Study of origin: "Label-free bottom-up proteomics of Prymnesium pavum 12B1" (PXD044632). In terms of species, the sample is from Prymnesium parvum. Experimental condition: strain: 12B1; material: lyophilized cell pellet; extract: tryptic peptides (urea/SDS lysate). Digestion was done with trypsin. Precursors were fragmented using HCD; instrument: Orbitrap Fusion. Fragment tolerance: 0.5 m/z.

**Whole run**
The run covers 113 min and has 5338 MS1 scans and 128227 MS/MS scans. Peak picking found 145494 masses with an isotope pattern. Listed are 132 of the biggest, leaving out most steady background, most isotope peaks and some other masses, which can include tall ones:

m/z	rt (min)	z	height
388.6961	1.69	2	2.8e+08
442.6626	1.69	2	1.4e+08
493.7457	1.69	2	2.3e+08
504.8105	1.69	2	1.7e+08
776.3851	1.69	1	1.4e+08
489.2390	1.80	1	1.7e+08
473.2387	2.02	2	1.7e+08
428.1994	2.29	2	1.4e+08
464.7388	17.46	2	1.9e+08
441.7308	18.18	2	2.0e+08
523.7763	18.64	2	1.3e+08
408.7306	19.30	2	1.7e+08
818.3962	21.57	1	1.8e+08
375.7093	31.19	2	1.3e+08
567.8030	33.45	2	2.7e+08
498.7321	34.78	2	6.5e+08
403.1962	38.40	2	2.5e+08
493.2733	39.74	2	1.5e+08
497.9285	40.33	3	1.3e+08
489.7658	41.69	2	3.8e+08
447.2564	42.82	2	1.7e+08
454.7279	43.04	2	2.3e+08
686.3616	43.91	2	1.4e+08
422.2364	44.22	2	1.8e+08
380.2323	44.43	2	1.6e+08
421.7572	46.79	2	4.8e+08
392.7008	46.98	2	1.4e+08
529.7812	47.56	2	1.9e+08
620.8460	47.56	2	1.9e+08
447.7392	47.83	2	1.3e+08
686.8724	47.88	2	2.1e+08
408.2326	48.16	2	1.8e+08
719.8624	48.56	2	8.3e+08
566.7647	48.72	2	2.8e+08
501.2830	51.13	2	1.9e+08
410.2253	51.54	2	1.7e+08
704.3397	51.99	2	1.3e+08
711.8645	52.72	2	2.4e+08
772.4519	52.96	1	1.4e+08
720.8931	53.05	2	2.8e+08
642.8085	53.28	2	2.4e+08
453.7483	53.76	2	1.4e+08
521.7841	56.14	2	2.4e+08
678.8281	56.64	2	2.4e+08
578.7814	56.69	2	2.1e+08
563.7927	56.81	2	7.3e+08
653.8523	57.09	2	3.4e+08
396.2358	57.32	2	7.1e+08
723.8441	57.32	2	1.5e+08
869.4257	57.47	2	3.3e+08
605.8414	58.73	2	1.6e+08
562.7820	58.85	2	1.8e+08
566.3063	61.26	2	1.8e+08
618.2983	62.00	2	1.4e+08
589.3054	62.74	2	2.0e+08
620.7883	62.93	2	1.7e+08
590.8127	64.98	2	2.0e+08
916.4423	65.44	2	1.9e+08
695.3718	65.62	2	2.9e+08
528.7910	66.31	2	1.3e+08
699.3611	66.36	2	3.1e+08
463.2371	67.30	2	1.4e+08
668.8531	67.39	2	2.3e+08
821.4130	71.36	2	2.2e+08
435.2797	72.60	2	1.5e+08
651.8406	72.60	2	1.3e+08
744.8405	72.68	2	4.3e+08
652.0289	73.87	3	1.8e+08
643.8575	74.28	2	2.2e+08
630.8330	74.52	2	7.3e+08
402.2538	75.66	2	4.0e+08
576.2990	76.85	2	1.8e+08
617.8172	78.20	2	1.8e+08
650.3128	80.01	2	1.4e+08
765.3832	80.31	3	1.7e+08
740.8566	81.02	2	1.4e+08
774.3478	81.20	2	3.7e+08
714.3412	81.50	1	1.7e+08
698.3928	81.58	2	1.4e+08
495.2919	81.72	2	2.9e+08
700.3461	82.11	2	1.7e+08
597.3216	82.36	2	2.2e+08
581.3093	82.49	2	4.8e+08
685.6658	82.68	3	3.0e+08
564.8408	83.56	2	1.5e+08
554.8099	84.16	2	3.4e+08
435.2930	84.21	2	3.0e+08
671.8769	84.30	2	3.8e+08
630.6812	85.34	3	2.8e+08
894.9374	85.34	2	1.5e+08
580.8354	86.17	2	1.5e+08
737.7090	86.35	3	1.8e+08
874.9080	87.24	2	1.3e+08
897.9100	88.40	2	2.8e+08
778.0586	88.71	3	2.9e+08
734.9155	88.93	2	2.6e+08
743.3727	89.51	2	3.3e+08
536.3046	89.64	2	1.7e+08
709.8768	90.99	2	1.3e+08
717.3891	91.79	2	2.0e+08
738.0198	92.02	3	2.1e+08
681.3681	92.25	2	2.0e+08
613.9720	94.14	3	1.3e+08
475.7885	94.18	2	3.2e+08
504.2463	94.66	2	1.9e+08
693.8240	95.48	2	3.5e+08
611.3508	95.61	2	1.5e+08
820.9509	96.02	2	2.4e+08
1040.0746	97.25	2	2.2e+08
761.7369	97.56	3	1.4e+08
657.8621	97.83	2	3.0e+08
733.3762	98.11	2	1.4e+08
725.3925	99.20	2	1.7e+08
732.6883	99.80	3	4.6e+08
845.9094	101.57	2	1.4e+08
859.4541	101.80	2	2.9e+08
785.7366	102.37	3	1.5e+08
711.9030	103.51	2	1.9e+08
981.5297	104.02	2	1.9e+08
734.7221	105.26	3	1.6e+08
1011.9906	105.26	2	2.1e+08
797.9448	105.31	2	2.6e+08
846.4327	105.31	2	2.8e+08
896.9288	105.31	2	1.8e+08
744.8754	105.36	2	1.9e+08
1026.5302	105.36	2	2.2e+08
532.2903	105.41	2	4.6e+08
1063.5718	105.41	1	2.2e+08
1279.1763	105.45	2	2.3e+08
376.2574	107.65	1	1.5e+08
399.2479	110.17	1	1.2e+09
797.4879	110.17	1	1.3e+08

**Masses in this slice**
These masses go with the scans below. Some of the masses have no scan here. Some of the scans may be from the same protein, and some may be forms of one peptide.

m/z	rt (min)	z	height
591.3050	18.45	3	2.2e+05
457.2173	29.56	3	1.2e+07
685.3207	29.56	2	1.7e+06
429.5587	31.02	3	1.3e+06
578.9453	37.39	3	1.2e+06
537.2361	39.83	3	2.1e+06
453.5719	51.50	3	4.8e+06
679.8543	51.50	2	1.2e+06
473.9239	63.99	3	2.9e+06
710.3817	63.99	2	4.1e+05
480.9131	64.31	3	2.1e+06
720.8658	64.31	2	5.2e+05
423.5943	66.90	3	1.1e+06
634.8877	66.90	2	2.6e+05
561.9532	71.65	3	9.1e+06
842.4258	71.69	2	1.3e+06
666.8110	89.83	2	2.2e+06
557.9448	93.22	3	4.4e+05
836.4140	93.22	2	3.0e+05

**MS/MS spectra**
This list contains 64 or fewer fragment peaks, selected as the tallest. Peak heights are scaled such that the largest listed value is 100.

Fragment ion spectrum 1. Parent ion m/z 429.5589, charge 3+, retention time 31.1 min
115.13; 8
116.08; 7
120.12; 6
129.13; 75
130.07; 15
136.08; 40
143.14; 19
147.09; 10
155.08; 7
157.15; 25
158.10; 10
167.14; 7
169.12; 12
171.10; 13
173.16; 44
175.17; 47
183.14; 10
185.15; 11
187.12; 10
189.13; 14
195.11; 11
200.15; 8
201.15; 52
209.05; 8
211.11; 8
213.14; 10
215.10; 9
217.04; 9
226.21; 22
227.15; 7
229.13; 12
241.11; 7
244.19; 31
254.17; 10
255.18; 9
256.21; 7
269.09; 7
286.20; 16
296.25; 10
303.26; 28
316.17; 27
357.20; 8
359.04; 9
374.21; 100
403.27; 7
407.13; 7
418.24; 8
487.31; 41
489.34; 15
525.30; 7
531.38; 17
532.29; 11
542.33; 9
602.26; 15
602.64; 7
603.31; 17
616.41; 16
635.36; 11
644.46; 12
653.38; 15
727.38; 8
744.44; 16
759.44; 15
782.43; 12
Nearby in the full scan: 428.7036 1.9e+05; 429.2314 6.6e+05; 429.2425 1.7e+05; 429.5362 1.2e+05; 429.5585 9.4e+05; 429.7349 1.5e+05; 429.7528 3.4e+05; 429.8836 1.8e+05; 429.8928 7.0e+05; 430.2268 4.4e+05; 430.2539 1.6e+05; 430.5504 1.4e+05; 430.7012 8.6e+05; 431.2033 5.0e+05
Candidates:
1) EGLDKQELAQR 0.99
From: ABC1 atypical kinase-like domain-containing protein (AB1Y20_015845, A0AB34JZP6)
Annotation: y1 at 175.17, y2 at 303.26, y3 at 374.21, y4 at 487.31, y4++ at 244.19, y5 at 616.41, y6 at 744.44, b2 at 187.12, y1-H2O at 157.15, y2-NH3 at 286.20, y3-NH3 at 357.20, b2-H2O at 169.12, b5-H2O at 525.30, b6-H2O at 653.38, b7-H2O at 782.43

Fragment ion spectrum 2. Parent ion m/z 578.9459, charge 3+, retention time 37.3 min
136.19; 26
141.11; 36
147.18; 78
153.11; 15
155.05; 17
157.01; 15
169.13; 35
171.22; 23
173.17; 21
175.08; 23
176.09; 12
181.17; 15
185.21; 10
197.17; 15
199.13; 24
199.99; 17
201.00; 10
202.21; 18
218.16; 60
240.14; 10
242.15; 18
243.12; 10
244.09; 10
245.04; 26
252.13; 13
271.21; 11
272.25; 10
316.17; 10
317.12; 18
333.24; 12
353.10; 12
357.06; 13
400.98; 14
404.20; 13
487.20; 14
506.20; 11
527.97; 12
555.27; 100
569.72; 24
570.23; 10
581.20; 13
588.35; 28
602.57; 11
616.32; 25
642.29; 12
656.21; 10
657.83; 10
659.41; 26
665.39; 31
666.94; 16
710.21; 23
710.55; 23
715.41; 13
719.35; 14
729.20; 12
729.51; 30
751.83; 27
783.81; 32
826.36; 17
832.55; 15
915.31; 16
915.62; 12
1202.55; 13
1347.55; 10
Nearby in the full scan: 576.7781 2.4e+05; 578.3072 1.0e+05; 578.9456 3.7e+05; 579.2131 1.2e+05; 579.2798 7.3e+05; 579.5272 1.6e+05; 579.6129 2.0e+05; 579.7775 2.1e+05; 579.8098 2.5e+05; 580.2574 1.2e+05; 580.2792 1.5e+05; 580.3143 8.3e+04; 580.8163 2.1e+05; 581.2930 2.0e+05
Candidates:
1) APM(+15.99)STGDREGELSAVAK 0.99
From: PGG domain-containing protein (AB1Y20_016345, A0AB34ICH5)
Annotation: y1 at 147.18, y2 at 218.16, y3 at 317.12, y6 at 588.35, y12++ at 616.32, y13++ at 666.94, y14++ at 710.55, y15++ at 783.81, y16++ at 832.55, y16+++ at 555.27, b2 at 169.13, b3 at 316.17, b13 at 1347.55, b13-H2O++ at 665.39, a2 at 141.11

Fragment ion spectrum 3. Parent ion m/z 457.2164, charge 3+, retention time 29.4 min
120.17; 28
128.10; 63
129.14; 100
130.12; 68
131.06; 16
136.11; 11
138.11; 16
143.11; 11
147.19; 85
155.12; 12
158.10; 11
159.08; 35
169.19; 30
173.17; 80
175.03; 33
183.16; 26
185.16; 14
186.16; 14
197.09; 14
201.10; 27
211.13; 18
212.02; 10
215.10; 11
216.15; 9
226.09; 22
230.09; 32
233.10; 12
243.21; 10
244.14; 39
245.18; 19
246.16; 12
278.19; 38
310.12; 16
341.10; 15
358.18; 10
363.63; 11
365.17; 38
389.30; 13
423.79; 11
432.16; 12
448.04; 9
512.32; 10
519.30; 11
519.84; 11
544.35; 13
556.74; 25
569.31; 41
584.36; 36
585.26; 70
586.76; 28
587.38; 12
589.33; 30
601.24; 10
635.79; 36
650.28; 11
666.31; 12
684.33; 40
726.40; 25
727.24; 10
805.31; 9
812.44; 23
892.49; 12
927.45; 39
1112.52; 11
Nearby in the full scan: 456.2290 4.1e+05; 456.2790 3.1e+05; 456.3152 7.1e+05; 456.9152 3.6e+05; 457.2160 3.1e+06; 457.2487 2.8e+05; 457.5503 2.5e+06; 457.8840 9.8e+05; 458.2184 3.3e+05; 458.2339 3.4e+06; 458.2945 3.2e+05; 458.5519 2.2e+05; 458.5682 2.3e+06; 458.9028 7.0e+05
Candidates:
1) VTGGQDKDGFSMK 0.99
From: 40S ribosomal protein S6 (AB1Y20_010605, A0AB34IP16)
Annotation: y1 at 147.19, y2 at 278.19, y3 at 365.17, y4 at 512.32, y5 at 569.31, y6 at 684.33, y7 at 812.44, y8 at 927.45, y8+++ at 310.12, y10 at 1112.52, y10++ at 556.74, y11++ at 585.26, y12++ at 635.79, b2 at 201.10, y1-H2O at 129.14, y6-H2O at 666.31, y9-H2O++ at 519.30, a2 at 173.17, a3 at 230.09, b2-H2O or y3++ at 183.16, immonium F at 120.17

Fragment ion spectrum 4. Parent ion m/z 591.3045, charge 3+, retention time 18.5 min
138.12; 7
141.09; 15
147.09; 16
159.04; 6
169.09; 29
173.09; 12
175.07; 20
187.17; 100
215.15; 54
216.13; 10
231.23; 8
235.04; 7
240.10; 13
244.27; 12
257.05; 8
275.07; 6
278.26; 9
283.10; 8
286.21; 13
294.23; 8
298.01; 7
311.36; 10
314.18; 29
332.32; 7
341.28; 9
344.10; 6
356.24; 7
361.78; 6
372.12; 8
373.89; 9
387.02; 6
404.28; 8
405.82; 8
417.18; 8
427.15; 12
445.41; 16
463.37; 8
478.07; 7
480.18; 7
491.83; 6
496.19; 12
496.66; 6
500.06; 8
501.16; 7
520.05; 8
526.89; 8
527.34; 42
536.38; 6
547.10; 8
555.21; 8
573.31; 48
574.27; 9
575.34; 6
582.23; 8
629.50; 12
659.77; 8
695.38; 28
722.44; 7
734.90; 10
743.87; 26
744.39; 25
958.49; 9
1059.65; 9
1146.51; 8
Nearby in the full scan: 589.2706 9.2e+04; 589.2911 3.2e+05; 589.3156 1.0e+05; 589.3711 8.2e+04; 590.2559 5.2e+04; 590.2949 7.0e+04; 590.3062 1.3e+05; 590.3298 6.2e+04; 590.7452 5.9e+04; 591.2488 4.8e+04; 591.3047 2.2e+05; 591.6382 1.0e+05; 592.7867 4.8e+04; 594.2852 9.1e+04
Candidates:
1) DVAPAATSTEEAPKKEK 0.99
From: tRNA-binding domain-containing protein (AB1Y20_002728, A0AB34J9X1)
Annotation: y1 at 147.09, y3 at 404.28, y5 at 629.50, y8 at 958.49, y9 at 1059.65, y10 at 1146.51, y10++ at 573.31, y12++ at 659.77, y14++ at 743.87, y15+++ at 520.05, b2 at 215.15, b3 at 286.21, y14-H2O++ at 734.90, b10-H2O++ at 463.37, a2 at 187.17, y13++ or b8-H2O at 695.38

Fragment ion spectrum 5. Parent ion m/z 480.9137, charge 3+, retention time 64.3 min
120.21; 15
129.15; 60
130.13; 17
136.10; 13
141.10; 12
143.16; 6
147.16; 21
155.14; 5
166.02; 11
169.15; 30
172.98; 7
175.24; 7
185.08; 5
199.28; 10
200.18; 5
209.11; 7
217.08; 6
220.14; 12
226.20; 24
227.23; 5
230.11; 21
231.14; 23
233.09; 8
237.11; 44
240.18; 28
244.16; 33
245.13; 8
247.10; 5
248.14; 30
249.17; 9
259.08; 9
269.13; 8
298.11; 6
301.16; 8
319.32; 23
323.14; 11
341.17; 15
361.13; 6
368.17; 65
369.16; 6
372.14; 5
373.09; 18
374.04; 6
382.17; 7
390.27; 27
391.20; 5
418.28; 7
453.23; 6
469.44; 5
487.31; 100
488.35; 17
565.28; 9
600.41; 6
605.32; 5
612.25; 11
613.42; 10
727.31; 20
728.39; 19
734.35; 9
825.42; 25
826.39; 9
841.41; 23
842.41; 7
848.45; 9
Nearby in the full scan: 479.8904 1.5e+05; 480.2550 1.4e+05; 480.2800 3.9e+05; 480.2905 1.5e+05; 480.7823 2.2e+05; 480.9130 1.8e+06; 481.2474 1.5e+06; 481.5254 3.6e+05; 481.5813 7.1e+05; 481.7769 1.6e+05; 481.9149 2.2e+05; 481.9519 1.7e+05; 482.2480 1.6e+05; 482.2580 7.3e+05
Candidates:
1) VHMIMDNLPAATK 0.99
From: Transmembrane 9 superfamily member (AB1Y20_015891, A0AB34K1I3)
Annotation: y1 at 147.16, y2 at 248.14, y3 at 319.32, y4 at 390.27, y5 at 487.31, y5++ at 244.16, y6 at 600.41, b2 at 237.11, b3 at 368.17, b5 at 612.25, b6 at 727.31, b7 at 841.41, y1-H2O at 129.15, y2-NH3 at 231.14, a2 at 209.11, y6++ or y3-H2O at 301.16, b3 iso1 at 369.16, y4 iso1 at 391.20, y5 iso1 at 488.35, b7 iso1 at 842.41

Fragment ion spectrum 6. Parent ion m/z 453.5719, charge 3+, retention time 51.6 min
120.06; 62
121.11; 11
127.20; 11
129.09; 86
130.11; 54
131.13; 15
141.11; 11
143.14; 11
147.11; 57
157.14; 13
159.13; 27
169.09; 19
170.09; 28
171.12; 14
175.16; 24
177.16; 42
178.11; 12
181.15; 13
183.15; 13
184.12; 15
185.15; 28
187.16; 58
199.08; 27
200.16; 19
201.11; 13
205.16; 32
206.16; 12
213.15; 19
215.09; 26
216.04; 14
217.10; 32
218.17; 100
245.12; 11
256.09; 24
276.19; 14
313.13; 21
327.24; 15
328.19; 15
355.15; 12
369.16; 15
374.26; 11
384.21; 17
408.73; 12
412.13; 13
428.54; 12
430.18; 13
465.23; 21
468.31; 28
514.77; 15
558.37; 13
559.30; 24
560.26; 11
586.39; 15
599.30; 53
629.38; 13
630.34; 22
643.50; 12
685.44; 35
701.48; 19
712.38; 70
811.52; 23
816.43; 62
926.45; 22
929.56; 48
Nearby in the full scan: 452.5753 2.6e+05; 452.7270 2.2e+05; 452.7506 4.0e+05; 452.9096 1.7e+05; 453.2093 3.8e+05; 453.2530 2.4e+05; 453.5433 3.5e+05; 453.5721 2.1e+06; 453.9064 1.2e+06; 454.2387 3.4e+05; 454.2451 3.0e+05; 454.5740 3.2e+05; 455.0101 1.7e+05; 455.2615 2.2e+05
Candidates:
1) GGTDVLMVRPDAK 0.99
From: glucose-6-phosphate 1-epimerase (AB1Y20_009316, A0AB34K1R4)
Annotation: y1 at 147.11, y2 at 218.17, y5 at 586.39, y6 at 685.44, y7 at 816.43, y7++ at 408.73, y8 at 929.56, y9++ at 514.77, y1-H2O at 129.09, b4-H2O at 313.13, b5 or y4 at 430.18, b9++ or y8++ at 465.23

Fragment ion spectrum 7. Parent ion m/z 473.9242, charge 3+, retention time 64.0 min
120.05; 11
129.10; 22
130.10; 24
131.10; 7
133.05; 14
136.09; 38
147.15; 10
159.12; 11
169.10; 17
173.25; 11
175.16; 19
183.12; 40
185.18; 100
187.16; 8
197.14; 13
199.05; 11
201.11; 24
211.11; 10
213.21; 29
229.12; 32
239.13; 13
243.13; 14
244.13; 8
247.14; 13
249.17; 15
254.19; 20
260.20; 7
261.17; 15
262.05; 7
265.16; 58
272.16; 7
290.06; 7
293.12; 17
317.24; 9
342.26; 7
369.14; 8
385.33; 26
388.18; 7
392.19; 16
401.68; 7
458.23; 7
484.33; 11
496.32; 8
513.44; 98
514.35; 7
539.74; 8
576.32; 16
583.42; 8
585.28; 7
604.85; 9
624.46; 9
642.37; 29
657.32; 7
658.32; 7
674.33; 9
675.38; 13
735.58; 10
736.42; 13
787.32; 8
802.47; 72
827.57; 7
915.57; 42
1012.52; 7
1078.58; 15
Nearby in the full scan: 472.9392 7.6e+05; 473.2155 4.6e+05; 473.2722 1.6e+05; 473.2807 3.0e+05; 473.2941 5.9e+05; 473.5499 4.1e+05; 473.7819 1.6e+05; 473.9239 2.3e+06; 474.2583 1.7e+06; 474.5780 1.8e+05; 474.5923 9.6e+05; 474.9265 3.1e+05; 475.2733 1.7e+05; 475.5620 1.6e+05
Candidates:
1) IVEYLC(+57.02)EPLRK 0.99
From: Beta-adaptin appendage C-terminal subdomain domain-containing protein (AB1Y20_007749, A0AB34IUV0)
Annotation: y1 at 147.15, y4 at 513.44, y5 at 642.37, y6 at 802.47, y6++ at 401.68, y7 at 915.57, y7++ at 458.23, y8 at 1078.58, y8++ at 539.74, b2 at 213.21, b3 at 342.26, y1-H2O at 129.10, y1-NH3 at 130.10, y4-NH3 at 496.32, y5-H2O at 624.46, a2 at 185.18, immonium Y at 136.09, y4 iso1 at 514.35

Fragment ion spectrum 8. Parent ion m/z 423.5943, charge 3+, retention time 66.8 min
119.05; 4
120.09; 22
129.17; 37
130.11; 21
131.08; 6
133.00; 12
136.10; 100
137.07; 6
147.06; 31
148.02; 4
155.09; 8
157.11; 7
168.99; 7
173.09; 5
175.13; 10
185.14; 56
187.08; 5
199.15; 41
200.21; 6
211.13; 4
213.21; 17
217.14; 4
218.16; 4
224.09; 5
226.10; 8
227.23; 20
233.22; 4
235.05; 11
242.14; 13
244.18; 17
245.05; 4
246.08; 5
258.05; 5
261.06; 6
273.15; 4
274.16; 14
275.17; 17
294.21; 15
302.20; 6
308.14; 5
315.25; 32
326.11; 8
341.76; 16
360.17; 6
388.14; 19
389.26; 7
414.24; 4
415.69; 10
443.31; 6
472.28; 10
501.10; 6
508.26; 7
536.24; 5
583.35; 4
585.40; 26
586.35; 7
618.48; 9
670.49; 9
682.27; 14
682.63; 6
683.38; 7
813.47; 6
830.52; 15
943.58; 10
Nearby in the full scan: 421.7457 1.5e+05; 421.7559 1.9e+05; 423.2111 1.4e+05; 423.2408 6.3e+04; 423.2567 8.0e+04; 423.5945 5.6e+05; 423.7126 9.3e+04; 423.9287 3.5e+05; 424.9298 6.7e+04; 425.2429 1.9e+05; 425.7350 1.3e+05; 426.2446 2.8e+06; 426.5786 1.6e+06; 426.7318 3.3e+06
Candidates:
1) VLLLC(+57.02)NLKPAK 0.99
From: tRNA-binding domain-containing protein (AB1Y20_002728, A0AB34J9X1)
Annotation: y1 at 147.06, y3 at 315.25, y4 at 443.31, y6 at 670.49, y7 at 830.52, y7++ at 415.69, y8 at 943.58, y8++ at 472.28, y10++ at 585.40, b2 at 213.21, b3 at 326.11, y1-H2O at 129.17, a2 at 185.14

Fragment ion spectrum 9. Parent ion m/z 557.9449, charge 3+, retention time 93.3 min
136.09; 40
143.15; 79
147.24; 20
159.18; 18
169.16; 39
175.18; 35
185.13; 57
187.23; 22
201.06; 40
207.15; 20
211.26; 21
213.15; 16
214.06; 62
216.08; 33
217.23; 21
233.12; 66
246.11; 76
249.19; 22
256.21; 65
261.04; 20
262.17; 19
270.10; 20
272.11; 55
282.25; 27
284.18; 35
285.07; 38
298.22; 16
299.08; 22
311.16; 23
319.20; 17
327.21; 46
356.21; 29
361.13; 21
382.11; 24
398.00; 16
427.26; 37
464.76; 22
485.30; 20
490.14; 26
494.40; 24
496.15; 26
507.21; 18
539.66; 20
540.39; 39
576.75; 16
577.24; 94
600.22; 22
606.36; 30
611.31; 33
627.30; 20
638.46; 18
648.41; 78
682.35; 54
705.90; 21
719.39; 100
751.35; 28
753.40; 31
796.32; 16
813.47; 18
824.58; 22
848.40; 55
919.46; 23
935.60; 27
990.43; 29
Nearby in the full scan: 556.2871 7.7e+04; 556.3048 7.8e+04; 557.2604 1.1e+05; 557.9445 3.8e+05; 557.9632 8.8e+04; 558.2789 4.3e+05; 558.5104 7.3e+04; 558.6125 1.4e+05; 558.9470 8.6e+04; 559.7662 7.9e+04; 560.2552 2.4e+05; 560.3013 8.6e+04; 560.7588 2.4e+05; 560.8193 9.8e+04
Candidates:
1) AALAAAAAAAAEAASEDAR 0.99
From: DAAF9 N-terminal domain-containing protein (AB1Y20_012631, A0AB34IJ00)
Annotation: y1 at 175.18, y2 at 246.11, y3 at 361.13, y4 at 490.14, y5 at 577.24, y6 at 648.41, y7 at 719.39, y8 at 848.40, y9 at 919.46, y10 at 990.43, b2 at 143.15, b3 at 256.21, b4 at 327.21, b7 at 540.39, b8 at 611.31, b9 at 682.35, b10 at 753.40, b11 at 824.58

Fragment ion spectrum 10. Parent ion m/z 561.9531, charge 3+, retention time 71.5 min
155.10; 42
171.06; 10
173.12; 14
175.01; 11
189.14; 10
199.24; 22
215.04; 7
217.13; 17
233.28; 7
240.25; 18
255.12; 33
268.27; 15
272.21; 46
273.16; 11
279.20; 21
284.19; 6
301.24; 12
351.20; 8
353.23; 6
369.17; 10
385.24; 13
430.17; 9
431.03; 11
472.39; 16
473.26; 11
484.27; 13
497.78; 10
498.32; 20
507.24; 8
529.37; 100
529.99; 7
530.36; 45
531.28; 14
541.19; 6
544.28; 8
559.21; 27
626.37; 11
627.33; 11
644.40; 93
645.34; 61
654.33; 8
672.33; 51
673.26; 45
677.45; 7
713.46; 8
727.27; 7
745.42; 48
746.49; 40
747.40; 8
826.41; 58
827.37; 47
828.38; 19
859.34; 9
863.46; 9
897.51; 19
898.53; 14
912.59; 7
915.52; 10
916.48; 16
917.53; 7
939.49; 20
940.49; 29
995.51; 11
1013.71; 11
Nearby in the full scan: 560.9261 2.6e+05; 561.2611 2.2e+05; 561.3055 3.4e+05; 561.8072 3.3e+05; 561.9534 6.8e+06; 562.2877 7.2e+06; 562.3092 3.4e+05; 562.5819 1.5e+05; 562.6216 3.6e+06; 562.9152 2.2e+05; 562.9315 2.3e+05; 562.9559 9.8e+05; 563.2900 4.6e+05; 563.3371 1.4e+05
Candidates:
1) KGDEEIPGLTDGSIPR 0.99
From: 40S ribosomal protein S6 (AB1Y20_010605, A0AB34IP16)
Annotation: y1 at 175.01, y2 at 272.21, y3 at 385.24, y4 at 472.39, y5 at 529.37, y6 at 644.40, y7 at 745.42, y9 at 915.52, b3 at 301.24, b5 at 559.21, b6 at 672.33, b8 at 826.41, b9 at 939.49, y6-H2O at 626.37, y6-NH3 at 627.33, y9-H2O at 897.51, y10-NH3 at 995.51, y10-H2O++ at 497.78, b3-NH3 at 284.19, b5-H2O at 541.19, b6-H2O at 654.33, b4 or y8++ at 430.17, y9-H2O iso1 at 898.53

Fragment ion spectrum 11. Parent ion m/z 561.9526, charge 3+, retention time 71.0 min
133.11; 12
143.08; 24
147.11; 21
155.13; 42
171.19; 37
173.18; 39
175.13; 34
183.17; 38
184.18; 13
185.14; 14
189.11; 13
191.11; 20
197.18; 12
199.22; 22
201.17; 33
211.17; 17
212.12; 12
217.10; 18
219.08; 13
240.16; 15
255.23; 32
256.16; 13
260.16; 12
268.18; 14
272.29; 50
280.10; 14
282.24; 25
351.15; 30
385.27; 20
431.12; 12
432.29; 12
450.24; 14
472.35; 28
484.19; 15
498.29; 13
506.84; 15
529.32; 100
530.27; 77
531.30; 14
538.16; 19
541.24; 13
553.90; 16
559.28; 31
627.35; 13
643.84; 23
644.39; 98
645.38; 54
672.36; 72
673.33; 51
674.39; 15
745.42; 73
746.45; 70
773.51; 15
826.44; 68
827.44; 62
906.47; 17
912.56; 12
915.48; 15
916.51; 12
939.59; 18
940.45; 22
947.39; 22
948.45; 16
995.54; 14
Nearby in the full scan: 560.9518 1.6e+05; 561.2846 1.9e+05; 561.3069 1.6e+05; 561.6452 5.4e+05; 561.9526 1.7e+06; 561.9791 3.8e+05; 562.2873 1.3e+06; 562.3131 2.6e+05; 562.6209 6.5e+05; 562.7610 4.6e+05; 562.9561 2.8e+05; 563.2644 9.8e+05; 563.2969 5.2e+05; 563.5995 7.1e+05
The same precursor as scan 10. The peaks in common include scan 10's y1, y2, y3, y4, y5, y6, y7 and y9.
Candidates:
1) KGDEEIPGLTDGSIPR 0.99
From: 40S ribosomal protein S6 (AB1Y20_010605, A0AB34IP16)
Annotation: y1 at 175.13, y2 at 272.29, y3 at 385.27, y4 at 472.35, y5 at 529.32, y6 at 644.39, y7 at 745.42, y9 at 915.48, y10++ at 506.84, b5 at 559.28, b5++ at 280.10, b6 at 672.36, b8 at 826.44, b9 at 939.59, y2-NH3 at 255.23, y6-NH3 at 627.35, y10-NH3 at 995.54, b5-H2O at 541.24, y6 iso1 at 645.38

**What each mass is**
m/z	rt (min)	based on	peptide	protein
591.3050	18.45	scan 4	DVAPAATSTEEAPKKEK	tRNA-binding domain-containing protein (A0AB34J9X1)
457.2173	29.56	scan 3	VTGGQDKDGFSMK	40S ribosomal protein S6 (A0AB34IP16)
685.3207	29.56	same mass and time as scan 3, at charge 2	VTGGQDKDGFSMK	40S ribosomal protein S6 (A0AB34IP16)
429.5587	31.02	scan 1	EGLDKQELAQR	ABC1 atypical kinase-like domain-containing protein (A0AB34JZP6)
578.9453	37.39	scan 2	APM(+15.99)STGDREGELSAVAK	PGG domain-containing protein (A0AB34ICH5)
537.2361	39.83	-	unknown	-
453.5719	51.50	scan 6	GGTDVLMVRPDAK	glucose-6-phosphate 1-epimerase (A0AB34K1R4)
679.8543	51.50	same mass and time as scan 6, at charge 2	GGTDVLMVRPDAK	glucose-6-phosphate 1-epimerase (A0AB34K1R4)
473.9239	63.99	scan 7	IVEYLC(+57.02)EPLRK	Beta-adaptin appendage C-terminal subdomain domain-containing protein (A0AB34IUV0)
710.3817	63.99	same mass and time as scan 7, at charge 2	IVEYLC(+57.02)EPLRK	Beta-adaptin appendage C-terminal subdomain domain-containing protein (A0AB34IUV0)
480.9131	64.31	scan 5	VHMIMDNLPAATK	Transmembrane 9 superfamily member (A0AB34K1I3)
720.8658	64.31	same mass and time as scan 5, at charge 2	VHMIMDNLPAATK	Transmembrane 9 superfamily member (A0AB34K1I3)
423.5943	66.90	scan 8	VLLLC(+57.02)NLKPAK	tRNA-binding domain-containing protein (A0AB34J9X1)
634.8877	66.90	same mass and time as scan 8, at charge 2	VLLLC(+57.02)NLKPAK	tRNA-binding domain-containing protein (A0AB34J9X1)
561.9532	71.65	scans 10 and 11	KGDEEIPGLTDGSIPR	40S ribosomal protein S6 (A0AB34IP16)
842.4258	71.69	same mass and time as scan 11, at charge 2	KGDEEIPGLTDGSIPR	40S ribosomal protein S6 (A0AB34IP16)
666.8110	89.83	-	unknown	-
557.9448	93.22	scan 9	AALAAAAAAAAEAASEDAR	DAAF9 N-terminal domain-containing protein (A0AB34IJ00)
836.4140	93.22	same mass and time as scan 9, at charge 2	AALAAAAAAAAEAASEDAR	DAAF9 N-terminal domain-containing protein (A0AB34IJ00)

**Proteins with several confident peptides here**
- Scans 3, 10 and 11: 2 peptides of 40S ribosomal protein S6 (AB1Y20_010605, A0AB34IP16). These scans cover residues 52-64 and 118-133 of its 246 residues.
- Scans 4 and 8: 2 peptides of tRNA-binding domain-containing protein (AB1Y20_002728, A0AB34J9X1). These scans cover residues 174-190 and 270-280 of its 377 residues.